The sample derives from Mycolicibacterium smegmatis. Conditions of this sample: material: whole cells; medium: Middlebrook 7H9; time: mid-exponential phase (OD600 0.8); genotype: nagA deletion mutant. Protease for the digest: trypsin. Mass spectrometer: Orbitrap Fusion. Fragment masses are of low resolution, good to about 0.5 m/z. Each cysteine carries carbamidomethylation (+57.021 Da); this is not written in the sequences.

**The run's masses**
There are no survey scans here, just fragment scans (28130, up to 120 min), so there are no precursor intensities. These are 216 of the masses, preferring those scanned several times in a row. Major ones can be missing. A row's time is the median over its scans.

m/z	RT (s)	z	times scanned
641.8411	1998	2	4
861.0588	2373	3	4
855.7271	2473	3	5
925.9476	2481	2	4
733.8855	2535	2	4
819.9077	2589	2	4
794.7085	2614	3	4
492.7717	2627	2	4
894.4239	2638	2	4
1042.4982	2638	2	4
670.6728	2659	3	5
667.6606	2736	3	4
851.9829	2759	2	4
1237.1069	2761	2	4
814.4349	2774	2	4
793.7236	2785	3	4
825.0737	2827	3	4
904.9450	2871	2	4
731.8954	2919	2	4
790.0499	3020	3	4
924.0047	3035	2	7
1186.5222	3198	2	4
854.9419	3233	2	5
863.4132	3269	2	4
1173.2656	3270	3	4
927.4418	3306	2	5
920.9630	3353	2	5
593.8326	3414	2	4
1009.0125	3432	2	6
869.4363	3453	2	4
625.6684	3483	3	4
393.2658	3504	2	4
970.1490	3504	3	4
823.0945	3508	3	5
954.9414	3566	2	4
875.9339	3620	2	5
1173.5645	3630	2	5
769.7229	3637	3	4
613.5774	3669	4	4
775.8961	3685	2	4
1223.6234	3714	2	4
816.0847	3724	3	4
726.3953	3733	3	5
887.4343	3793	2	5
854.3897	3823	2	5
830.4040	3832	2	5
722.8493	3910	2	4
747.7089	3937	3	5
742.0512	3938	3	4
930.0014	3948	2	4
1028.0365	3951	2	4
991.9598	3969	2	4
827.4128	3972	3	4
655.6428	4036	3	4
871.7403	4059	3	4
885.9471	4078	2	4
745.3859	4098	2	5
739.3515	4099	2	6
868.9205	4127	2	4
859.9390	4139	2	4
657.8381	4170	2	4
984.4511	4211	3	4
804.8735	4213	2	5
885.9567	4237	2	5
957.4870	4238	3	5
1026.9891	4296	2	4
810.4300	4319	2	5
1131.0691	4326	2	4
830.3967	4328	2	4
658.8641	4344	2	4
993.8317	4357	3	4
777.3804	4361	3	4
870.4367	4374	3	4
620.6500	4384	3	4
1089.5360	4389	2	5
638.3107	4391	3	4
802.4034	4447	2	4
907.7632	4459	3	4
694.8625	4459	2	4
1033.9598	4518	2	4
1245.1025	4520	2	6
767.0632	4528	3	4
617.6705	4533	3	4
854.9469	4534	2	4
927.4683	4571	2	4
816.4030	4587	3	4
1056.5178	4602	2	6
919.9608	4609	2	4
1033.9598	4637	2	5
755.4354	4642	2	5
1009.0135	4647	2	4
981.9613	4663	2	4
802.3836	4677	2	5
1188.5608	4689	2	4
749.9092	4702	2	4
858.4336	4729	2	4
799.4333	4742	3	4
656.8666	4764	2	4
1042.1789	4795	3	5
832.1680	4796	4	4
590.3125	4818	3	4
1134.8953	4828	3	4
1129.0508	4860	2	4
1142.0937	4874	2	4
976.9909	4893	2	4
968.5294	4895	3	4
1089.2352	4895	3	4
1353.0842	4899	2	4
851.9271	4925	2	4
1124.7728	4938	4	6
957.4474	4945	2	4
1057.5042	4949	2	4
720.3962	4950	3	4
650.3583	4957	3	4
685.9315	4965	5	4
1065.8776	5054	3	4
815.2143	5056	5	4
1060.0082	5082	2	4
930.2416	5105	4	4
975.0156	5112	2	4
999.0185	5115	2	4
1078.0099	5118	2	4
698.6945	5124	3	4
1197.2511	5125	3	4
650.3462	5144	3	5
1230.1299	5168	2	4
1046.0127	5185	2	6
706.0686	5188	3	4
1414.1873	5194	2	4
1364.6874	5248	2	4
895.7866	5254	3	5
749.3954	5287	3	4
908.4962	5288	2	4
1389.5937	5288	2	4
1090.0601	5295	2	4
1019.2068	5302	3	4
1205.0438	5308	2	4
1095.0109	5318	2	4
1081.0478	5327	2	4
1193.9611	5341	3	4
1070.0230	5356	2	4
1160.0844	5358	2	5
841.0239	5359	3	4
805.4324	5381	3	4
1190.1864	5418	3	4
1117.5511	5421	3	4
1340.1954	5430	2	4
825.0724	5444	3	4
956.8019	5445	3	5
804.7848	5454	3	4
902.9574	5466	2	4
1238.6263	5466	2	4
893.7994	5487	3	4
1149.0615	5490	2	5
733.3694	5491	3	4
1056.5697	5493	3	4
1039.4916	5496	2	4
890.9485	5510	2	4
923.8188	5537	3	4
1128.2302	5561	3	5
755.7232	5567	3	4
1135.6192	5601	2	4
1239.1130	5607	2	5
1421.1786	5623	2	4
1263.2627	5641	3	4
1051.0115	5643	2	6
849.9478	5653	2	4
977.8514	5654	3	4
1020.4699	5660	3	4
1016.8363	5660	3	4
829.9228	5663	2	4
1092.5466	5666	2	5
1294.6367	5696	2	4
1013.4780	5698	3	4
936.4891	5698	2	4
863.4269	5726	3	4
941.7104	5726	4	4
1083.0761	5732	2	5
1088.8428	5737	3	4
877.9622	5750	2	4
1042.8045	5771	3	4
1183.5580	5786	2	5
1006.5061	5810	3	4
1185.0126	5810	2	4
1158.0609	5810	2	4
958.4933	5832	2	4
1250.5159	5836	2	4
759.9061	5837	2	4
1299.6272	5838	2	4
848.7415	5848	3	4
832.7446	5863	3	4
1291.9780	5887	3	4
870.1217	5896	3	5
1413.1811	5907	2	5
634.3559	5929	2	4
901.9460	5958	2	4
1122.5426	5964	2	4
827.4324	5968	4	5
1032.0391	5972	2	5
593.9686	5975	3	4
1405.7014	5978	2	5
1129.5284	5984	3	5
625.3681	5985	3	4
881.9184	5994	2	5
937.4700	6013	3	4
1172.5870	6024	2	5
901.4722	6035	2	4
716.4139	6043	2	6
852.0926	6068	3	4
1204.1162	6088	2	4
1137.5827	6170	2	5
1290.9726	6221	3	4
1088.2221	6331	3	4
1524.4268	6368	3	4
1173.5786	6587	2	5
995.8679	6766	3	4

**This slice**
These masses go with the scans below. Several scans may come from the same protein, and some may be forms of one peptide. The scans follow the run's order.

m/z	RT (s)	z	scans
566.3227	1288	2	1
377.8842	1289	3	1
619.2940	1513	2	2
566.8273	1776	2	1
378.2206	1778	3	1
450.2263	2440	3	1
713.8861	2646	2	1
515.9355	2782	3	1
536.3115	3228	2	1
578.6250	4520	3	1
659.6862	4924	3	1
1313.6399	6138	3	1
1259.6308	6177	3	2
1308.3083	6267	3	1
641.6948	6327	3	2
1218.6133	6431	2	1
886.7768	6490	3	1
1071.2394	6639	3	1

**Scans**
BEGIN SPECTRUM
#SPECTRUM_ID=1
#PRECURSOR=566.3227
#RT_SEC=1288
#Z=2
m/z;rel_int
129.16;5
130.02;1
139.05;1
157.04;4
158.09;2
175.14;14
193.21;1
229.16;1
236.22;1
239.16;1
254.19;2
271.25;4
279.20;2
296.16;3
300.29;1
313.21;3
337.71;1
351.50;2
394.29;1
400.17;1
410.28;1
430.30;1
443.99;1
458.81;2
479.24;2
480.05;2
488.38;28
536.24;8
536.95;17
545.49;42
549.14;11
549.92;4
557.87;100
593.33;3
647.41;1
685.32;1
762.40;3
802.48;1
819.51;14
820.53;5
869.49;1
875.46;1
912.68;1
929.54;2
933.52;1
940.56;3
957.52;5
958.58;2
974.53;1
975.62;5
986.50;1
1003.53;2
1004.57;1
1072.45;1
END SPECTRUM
Identified fragments: y1 175.14, y5 593.33, y7 819.51, y8 975.62, y8^2 488.38, b2 313.21, y1-H2O 157.04, b2-NH3 296.16, b8-NH3 940.56, a1 129.16, y7 isotope 820.53
Best match: RRPEYLAAR, 99%

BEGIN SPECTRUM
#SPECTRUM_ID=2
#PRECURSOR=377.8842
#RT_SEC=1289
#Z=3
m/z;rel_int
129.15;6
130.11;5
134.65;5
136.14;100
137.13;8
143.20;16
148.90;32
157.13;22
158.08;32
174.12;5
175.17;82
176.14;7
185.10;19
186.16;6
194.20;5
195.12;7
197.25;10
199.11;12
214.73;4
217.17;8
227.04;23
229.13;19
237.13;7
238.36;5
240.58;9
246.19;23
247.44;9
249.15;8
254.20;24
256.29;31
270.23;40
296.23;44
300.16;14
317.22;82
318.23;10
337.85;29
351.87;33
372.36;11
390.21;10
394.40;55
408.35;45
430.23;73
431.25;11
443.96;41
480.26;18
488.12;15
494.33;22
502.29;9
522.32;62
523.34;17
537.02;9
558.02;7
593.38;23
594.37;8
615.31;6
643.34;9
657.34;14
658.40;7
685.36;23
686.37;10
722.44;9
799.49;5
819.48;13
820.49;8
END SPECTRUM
The same neutral mass as scan 1, in a different charge state and at about the same time. Recurring here: scan 1's y1, y5 and y7.
Identified fragments: y1 175.17, y2 246.19, y3 317.22, y4 430.23, y5 593.38, y6 722.44, y7 819.48, b4^2 270.23, b5^2 351.87, b6^2 408.35, b7^2 443.96, y1-NH3 158.08, y3-NH3 300.16, a1 129.15, y1-H2O or b2^2 157.13, b2-NH3 or b7^3 296.23, immonium Y 136.14, y4 isotope 431.25, y5 isotope 594.37, y7 isotope 820.49
Best match: RRPEYLAAR, 99%

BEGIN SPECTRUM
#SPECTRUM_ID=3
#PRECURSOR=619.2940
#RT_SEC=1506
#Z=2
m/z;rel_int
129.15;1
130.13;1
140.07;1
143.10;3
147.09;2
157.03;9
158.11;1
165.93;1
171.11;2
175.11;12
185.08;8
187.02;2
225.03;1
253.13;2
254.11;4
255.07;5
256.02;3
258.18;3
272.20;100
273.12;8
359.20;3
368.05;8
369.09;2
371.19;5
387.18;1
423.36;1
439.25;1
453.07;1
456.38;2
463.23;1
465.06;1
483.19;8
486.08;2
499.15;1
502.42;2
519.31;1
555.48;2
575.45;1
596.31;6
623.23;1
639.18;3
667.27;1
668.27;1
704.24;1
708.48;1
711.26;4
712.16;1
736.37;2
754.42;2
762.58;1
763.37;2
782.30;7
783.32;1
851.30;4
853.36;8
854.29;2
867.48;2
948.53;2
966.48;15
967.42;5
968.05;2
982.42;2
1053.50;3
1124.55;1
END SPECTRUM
Identified fragments: y1 175.11, y2 272.20, y5 639.18, y7 867.48, y8 982.42, y9 1053.50, b2 185.08, b4 371.19, b7 736.37, b8 851.30, b9 966.48, y2-H2O 254.11, y2-NH3 255.07, a2 or y1-H2O 157.03, y8-H2O^2 or y8-NH3^2 483.19, b9 isotope 967.42
Best match: IAADLDHDDPR, 99%

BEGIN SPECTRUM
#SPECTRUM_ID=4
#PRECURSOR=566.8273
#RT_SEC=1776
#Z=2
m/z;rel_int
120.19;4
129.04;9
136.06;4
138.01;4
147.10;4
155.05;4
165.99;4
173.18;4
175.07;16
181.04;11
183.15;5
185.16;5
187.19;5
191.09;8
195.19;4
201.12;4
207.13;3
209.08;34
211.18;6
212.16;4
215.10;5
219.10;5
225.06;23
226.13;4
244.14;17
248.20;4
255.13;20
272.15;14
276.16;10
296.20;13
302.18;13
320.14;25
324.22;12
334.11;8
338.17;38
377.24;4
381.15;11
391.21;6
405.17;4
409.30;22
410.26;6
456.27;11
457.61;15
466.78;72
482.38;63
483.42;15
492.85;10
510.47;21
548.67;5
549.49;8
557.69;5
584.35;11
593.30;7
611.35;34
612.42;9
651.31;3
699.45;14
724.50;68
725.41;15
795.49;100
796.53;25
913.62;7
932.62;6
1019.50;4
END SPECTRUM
Identified fragments: y1 175.07, y2 272.15, y4 482.38, y5 611.35, y6 724.50, y7 795.49, y8 932.62, y8^2 466.78, y9 1019.50, y9^2 510.47, b2 201.12, b3 338.17, b4 409.30, b6 651.31, y2-NH3 255.13, y5-H2O 593.30, b2-H2O 183.15, b3-H2O 320.14, b4-H2O 391.21, a2 173.18, a4 381.15, b4 isotope 410.26, y4 isotope 483.42, y5 isotope 612.42, y6 isotope 725.41, y7 isotope 796.53
Best match: LSHAIEPIPR, 99%

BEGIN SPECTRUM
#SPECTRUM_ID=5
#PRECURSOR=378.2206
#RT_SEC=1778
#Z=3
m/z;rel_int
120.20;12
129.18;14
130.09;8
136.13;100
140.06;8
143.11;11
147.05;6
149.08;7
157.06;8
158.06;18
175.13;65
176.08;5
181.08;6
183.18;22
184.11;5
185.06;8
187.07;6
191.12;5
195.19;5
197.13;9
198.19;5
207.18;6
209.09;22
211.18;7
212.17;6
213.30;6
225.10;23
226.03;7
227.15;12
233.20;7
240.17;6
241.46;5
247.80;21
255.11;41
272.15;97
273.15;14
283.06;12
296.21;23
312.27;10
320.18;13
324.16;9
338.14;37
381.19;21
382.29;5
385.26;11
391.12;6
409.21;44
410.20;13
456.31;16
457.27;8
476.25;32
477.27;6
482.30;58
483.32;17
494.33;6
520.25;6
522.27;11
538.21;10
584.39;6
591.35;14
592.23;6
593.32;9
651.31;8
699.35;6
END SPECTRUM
Same neutral mass as scan 4, in a different charge state and at about the same time. The peaks in common include that scan's b3, b4, b6, y1, y2 and y4.
Identified fragments: y1 175.13, y2 272.15, y3 385.26, y4 482.30, b3 338.14, b4 409.21, b5 522.27, b6 651.31, y1-H2O 157.06, y1-NH3 158.06, y2-NH3 255.11, y5-H2O 593.32, b2-H2O 183.18, b3-H2O 320.18, a4 381.19, b4 isotope 410.20, y4 isotope 483.32
Best match: LSHAIEPIPR, 99%

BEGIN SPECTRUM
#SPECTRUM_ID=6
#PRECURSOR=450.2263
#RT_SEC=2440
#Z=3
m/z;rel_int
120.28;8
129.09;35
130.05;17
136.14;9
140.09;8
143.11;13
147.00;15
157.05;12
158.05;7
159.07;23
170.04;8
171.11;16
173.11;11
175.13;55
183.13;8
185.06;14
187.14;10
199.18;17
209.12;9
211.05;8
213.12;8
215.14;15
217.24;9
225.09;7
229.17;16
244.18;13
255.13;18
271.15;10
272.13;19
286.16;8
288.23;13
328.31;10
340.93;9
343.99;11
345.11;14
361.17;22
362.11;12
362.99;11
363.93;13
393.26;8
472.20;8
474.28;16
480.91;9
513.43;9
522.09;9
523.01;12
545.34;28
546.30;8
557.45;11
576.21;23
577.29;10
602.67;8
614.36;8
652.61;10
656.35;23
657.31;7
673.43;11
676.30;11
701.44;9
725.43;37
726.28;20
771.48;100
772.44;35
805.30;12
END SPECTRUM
Identified fragments: y2 361.17, y4 676.30, y5 805.30, b3 288.23, b6 673.43, y3-H2O 472.20, a2 147.00, b2-H2O or y1-H2O 157.05, y1 or b2 175.13, immonium W 159.07
Best match: SSIQKEWEWR, 99%

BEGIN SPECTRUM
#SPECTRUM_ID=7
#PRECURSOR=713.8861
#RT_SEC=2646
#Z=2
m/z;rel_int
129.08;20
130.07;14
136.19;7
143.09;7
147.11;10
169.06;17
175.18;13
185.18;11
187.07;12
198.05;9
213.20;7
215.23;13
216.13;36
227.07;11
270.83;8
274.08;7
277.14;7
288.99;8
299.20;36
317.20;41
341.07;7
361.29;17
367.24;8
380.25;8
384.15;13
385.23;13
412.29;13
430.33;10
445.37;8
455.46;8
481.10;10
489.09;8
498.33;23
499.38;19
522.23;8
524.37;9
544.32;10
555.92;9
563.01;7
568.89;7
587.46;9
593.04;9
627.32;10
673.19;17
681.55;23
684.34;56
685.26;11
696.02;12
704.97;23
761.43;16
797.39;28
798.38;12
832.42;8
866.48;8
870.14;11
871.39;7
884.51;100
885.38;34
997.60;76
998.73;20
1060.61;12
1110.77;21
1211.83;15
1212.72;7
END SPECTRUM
Identified fragments: y1 175.18, y3 361.29, y4 498.33, y5 627.32, y6 684.34, y7 797.39, y8 884.51, y9 997.60, y10 1110.77, y10^2 555.92, y11 1211.83, b2 216.13, b3 317.20, b4 430.33, y8-H2O 866.48, b2-H2O 198.05, b3-H2O 299.20, b4-H2O 412.29, p-H2O^2 704.97, y6 isotope 685.26, y7 isotope 798.38, y8 isotope 885.38, y9 isotope 998.73, y11 isotope 1212.72
Best match: TNTLLSIGEHSVR, 99%

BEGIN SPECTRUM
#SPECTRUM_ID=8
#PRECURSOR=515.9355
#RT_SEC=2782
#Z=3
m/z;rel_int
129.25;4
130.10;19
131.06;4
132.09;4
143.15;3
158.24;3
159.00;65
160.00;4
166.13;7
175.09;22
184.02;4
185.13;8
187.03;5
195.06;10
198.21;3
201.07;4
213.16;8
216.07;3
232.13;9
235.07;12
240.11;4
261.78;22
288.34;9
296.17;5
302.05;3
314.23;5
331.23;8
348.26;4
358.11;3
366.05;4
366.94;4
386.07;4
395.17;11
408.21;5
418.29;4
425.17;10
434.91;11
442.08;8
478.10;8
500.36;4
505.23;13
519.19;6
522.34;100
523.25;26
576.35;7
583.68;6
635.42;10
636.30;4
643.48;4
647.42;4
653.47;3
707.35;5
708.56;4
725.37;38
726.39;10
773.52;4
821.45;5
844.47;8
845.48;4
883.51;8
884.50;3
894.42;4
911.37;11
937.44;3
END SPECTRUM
Identified fragments: y1 175.09, y2 288.34, y3 425.17, y3^2 213.16, y4 522.34, y4^2 261.78, y5 635.42, y6 821.45, y9^2 576.35, b2 195.06, b3 296.17, b4 395.17, b7 725.37, b8 911.37, y3-NH3 408.21, y4-NH3 505.23, immonium W 159.00, y4 isotope 523.25, y5 isotope 636.30, b7 isotope 726.39
Best match: HGTVTNDWLPHLR, 99%

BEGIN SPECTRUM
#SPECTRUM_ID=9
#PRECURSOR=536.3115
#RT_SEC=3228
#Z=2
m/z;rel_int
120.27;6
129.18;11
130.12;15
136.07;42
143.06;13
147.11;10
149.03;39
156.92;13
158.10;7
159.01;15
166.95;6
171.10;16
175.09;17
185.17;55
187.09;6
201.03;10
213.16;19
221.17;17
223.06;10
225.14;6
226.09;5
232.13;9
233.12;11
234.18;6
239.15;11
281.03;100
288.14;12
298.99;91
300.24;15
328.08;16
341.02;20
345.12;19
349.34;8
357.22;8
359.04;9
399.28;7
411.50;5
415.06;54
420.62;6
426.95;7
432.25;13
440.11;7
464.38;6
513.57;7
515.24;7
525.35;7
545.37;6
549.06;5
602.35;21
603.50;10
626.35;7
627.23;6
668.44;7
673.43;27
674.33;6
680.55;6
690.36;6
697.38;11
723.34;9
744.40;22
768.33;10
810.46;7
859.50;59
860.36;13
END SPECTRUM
Identified fragments: y1 175.09, y2 288.14, y3 345.12, y4 432.25, y5 545.37, y6 602.35, y7 673.43, y8 744.40, y9 859.50, b2 213.16, b3 328.08, b4 399.28, a2 185.17, a3 300.24, y6 isotope 603.50, y7 isotope 674.33, y9 isotope 860.36
Best match: VLDAAGISGLR, 99%

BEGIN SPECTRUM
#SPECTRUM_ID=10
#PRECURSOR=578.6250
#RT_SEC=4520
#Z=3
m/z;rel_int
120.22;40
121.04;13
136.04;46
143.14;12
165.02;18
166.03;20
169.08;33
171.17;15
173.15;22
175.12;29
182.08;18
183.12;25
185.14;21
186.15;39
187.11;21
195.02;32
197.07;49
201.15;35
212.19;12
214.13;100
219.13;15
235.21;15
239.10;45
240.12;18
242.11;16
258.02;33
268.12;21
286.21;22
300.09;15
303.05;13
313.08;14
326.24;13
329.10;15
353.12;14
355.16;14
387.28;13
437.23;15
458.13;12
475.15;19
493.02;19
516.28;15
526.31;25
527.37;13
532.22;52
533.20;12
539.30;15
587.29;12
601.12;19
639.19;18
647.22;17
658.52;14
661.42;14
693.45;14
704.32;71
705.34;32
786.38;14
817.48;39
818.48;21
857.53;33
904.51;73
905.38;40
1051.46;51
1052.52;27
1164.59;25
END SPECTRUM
Identified fragments: y1 175.12, y3 475.15, y4 532.22, y5 647.22, y6 704.32, y7 817.48, y8 904.51, y9 1051.46, y9^2 526.31, y10 1164.59, b2 214.13, b3 313.08, b10^2 516.28, b2-NH3 197.07, a2 186.15, immonium F 120.22, immonium Y 136.04, y4 isotope 533.20, y6 isotope 705.34, y7 isotope 818.48, y8 isotope 905.38, y9 isotope 1052.52
Best match: VNVEGALFSLGDGHYR, 99%

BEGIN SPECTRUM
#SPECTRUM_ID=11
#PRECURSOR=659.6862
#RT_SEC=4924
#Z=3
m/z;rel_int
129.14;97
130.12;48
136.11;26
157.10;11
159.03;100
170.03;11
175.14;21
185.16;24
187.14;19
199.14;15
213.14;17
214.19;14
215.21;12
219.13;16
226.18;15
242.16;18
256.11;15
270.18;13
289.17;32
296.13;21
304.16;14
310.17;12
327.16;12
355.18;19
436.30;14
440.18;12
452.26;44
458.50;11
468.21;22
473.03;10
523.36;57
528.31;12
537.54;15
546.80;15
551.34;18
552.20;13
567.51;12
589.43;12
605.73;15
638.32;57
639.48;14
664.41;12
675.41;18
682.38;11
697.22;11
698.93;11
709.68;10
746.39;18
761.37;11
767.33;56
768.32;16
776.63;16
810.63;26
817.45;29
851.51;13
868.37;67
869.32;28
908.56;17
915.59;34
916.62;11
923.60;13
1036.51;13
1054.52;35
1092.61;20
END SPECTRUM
Identified fragments: y1 175.14, y3 289.17, y4 452.26, y5 523.36, y6 638.32, y7 767.33, y8 868.37, y9 1054.52, b2 242.16, b8 810.63, b9 923.60, y1-H2O 157.10, y9-H2O 1036.51, immonium Y 136.11, immonium W 159.03, y6 isotope 639.48, y7 isotope 768.32, y8 isotope 869.32
Best match: IKPGTVLTLWTEDAYGGR, 99%

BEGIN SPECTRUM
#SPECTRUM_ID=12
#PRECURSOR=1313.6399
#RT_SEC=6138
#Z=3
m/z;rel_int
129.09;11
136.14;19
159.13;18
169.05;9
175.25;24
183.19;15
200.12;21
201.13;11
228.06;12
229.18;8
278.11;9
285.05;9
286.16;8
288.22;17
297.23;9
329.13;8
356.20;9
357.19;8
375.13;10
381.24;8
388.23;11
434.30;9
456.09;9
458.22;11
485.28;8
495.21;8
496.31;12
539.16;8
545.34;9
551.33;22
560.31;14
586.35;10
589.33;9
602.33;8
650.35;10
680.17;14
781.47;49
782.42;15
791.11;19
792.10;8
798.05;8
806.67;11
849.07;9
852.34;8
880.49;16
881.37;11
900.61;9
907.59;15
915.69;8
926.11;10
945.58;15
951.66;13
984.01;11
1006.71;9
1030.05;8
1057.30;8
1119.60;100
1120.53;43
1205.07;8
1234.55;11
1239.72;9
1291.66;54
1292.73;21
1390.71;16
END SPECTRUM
Identified fragments: y1 175.25, y3 388.23, y4 551.33, y6 781.47, y7 880.49, y8 951.66, y10 1119.60, y10^2 560.31, y11 1234.55, y12 1291.66, y13 1390.71, b2 228.06, b3 285.05, b10 1006.71, b4-NH3 381.24, b5-NH3 496.31, a2 200.12, a5 485.28, a6 586.35, immonium Y 136.14, immonium W 159.13, y6 isotope 782.42, y7 isotope 881.37, y10 isotope 1120.53, y12 isotope 1292.73
Best match: QVGLDTAIAHGM(+15.99)LTM(+15.99)GLGGGYVTSWVGDPAAVTEYNVR, 90%

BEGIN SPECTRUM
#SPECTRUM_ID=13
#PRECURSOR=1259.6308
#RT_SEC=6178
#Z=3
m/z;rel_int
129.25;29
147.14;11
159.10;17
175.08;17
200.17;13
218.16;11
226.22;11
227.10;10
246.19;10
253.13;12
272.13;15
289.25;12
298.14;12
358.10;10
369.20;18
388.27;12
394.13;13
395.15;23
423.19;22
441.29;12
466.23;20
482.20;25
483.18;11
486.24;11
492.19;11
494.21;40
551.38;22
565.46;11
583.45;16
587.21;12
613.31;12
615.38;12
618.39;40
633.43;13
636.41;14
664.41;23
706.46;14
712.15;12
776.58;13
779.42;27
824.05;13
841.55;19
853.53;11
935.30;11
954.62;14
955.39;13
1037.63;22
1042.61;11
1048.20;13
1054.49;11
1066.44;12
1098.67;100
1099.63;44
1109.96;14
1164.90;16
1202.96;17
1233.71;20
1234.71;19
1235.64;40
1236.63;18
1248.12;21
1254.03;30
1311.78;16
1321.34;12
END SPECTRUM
Identified fragments: y1 175.08, y2 272.13, y4 482.20, y5 583.45, y9 954.62, y11 1098.67, y12 1235.64, y12^2 618.39, y16^2 824.05, y19^2 1048.20, y24^2 1248.12, y26^2 1311.78, y34^3 1164.90, b4 423.19, b5 494.21, b6 551.38, b7 664.41, b8 779.42, b10 1054.49, b15^2 706.46, b19^2 935.30, b21^2 1066.44, y5-H2O 565.46, a7 636.41, p-H2O^3 1254.03, immonium W 159.10, y4 isotope 483.18, y11 isotope 1099.63, y12 isotope 1236.63
Best match: AVDHAGIDQFTGAAGSALWFDANLLHGSGSNITPLPR, 99%

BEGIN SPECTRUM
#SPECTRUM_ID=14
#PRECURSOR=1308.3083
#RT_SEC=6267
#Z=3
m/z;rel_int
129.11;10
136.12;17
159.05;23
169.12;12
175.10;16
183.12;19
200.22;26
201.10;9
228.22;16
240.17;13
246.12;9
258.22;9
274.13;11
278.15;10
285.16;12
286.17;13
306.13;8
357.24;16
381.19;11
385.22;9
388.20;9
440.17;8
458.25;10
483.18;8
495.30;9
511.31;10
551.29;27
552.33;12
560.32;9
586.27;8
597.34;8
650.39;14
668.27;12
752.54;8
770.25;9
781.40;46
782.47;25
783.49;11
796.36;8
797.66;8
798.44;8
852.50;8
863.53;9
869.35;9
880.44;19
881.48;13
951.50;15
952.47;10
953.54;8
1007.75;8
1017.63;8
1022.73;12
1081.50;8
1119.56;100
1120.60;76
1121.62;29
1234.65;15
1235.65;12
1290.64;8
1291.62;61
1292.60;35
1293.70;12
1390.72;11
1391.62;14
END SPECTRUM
Relative to scan 12, the neutral mass is about 15.99 Da lighter. Recurring here: that scan's y6, y7, y8, y10, y10^2, y11, y12 and y13.
Identified fragments: y1 175.10, y2 274.13, y3 388.20, y4 551.29, y6 781.40, y7 880.44, y8 951.50, y10 1119.56, y10^2 560.32, y11 1234.65, y12 1291.62, y13 1390.72, b2 228.22, b3 285.16, b8 798.44, b9 869.35, b4-NH3 381.19, b5-H2O 495.30, b6-NH3 597.34, b7-NH3 668.27, b9-NH3 852.50, b17^2 or y7-NH3 863.53, immonium Y 136.12, immonium W 159.05, y4 isotope 552.33, y6 isotope 782.47, y7 isotope 881.48, y8 isotope 952.47, y10 isotope 1120.60, y11 isotope 1235.65, y12 isotope 1292.60
Best match: QVGLDTAIAHGM(+15.99)LTMGLGGGYVTSWVGDPAAVTEYNVR, 55%; QVGLDTAIAHGMLTM(+15.99)GLGGGYVTSWVGDPAAVTEYNVR, 35%
The site of the modification is ambiguous.

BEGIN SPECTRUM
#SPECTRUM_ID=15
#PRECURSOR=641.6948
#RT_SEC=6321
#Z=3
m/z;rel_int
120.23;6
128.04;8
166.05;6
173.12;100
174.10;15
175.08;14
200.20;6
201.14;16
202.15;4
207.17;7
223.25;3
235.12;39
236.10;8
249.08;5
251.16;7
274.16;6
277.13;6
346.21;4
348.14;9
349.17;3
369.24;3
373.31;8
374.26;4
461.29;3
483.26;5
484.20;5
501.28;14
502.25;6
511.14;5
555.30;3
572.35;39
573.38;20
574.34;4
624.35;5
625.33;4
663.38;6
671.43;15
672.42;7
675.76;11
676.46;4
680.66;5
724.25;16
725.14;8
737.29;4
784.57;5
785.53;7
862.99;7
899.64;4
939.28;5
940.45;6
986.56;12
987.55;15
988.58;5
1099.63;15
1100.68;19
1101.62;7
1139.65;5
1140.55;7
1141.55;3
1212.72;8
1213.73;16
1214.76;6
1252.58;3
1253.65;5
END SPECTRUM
Identified fragments: y1 175.08, y2 274.16, y3 373.31, y4 501.28, y4^2 251.16, y5 572.35, y6 671.43, y7 784.57, y8 899.64, y9 986.56, y10 1099.63, y11 1212.72, y12^2 675.76, y13^2 724.25, b2 201.14, b3 348.14, b10 1139.65, b11 1252.58, b12^2 676.46, y5-NH3 555.30, a2 173.12, y4 isotope 502.25, y5 isotope 573.38, y6 isotope 672.42
Best match: SIFEPHLLSDLVAQVVR, 99%

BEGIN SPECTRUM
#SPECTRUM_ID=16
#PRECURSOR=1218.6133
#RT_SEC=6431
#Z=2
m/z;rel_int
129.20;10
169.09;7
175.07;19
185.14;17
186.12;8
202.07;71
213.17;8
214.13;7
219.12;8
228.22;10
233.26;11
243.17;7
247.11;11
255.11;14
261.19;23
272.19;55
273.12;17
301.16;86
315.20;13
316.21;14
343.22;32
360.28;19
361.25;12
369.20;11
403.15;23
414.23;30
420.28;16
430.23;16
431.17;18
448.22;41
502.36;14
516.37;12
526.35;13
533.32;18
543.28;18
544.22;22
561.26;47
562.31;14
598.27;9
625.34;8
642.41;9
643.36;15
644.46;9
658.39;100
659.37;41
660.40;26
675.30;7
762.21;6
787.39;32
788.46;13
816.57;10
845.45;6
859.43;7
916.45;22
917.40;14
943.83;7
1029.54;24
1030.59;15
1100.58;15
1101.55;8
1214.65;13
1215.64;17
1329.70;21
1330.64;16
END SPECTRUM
Identified fragments: y1 175.07, y2 272.19, y3 343.22, y4 414.23, y6 658.39, y7 787.39, y8 916.45, y9 1029.54, y10 1100.58, y11 1214.65, y12 1329.70, b2 202.07, b3 301.16, b4 448.22, b6 660.40, y2-NH3 255.11, b2-NH3 185.14, b4-H2O 430.23, b4-NH3 431.17, b6-H2O 642.41, b6-NH3 643.36, a4 420.28, a5 533.32, b5-H2O or y5-H2O 543.28, b5-NH3 or y5-NH3 544.22, b5 or y5 561.26, y6 isotope 659.37, y7 isotope 788.46, y8 isotope 917.40, y9 isotope 1030.59, y10 isotope 1101.55, y12 isotope 1330.64
Best match: SNVFLVFNSVDNALEEPFAAPR, 98%

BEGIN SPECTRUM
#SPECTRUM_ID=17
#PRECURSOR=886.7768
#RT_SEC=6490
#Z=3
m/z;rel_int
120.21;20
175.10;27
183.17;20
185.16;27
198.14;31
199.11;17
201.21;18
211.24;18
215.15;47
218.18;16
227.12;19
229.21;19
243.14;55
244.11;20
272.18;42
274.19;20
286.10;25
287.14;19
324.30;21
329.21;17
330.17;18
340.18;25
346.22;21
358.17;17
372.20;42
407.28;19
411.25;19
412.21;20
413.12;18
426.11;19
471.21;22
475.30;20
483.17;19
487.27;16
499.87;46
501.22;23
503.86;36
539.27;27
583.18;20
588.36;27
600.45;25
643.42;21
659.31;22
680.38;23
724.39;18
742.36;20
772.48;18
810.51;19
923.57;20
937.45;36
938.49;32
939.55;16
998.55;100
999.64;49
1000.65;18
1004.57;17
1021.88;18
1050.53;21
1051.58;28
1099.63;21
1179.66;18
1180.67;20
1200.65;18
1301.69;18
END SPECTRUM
Identified fragments: y1 175.10, y2 272.18, y6 680.38, y9 937.45, y10 1050.53, y11 1179.66, b6 501.22, b3-H2O 198.14, b5-H2O 412.21, b6-H2O 483.17, immonium F 120.21
Best match: ASGVDAVQAFYDAALELGAESLHAPR, 90%

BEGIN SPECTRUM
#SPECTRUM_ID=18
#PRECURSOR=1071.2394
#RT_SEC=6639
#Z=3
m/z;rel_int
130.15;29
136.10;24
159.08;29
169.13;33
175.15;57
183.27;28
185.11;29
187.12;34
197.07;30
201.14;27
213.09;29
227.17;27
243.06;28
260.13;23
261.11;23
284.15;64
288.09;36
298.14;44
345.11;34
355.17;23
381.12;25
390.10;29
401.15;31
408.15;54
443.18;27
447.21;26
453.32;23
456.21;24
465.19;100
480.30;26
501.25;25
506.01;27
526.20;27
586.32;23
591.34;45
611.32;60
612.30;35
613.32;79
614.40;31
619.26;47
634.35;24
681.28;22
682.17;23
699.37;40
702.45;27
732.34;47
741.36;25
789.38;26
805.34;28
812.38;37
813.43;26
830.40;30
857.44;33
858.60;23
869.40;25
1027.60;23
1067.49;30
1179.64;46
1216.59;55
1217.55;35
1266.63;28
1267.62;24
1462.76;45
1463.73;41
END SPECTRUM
Identified fragments: y1 175.15, y3 401.15, y3^2 201.14, y5 611.32, y10 1179.64, y11 1266.63, y13 1462.76, b2 288.09, b3 345.11, b8 830.40, b6-H2O 586.32, b8-H2O 812.38, a2 260.13, immonium W 159.08, y11 isotope 1267.62, y13 isotope 1463.73
Best match: TWGASTLIPFFGGLTSIPVSPTLQEPLPER, 90%

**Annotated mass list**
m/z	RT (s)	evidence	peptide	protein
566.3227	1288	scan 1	RRPEYLAAR	Ectoine hydroxylase (I7GAT4)
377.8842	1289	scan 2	RRPEYLAAR	Ectoine hydroxylase (I7GAT4)
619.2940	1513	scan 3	IAADLDHDDPR	Ectoine hydroxylase (I7GAT4)
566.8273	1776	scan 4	LSHAIEPIPR	Ectoine hydroxylase (I7GAT4)
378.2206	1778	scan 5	LSHAIEPIPR	Ectoine hydroxylase (I7GAT4)
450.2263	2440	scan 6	SSIQKEWEWR	Histidine kinase (A0QQZ9)
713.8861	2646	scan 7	TNTLLSIGEHSVR	Histidine kinase (A0QQZ9)
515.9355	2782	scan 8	HGTVTNDWLPHLR	Ectoine hydroxylase (I7GAT4)
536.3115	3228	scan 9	VLDAAGISGLR	dITP/XTP pyrophosphatase (I7GD46)
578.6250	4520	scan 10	VNVEGALFSLGDGHYR	Amidase (A0R0G8)
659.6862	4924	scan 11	IKPGTVLTLWTEDAYGGR	Amidase (A0R0G8)
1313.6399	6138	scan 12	QVGLDTAIAHGM(+15.99)LTM(+15.99)GLGGGYVTSWVGDPAAVTEYNVR	MaoC family protein (A0QS41)
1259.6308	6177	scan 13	AVDHAGIDQFTGAAGSALWFDANLLHGSGSNITPLPR	Ectoine hydroxylase (I7GAT4)
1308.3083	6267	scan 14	QVGLDTAIAHGM(+15.99)LTMGLGGGYVTSWVGDPAAVTEYNVR (site uncertain)	MaoC family protein (A0QS41)
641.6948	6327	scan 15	SIFEPHLLSDLVAQVVR	Ectoine hydroxylase (I7GAT4)
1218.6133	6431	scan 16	SNVFLVFNSVDNALEEPFAAPR	Ectoine hydroxylase (I7GAT4)
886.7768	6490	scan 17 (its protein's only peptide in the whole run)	ASGVDAVQAFYDAALELGAESLHAPR	Glyoxalase family protein (A0QQU9) (rests on one peptide)
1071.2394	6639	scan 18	TWGASTLIPFFGGLTSIPVSPTLQEPLPER	Amidase (A0R0G8)

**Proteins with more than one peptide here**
- Scans 1, 2, 3, 4, 5, 8, 13, 15 and 16: 7 peptides of Ectoine hydroxylase (MSMEI_3808, I7GAT4). These scans cover residues 24-33, 64-76, 82-92, 103-119 and 232-299 of its 305 residues.
- Scans 6 and 7: 2 peptides of Histidine kinase (MSMEG_0934, A0QQZ9). These scans cover residues 43-55 and 136-145 of its 165 residues.
- Scans 10, 11 and 18: 3 peptides of Amidase (MSMEG_4381, A0R0G8). These scans cover residues 26-43, 90-119 and 191-206 of its 337 residues.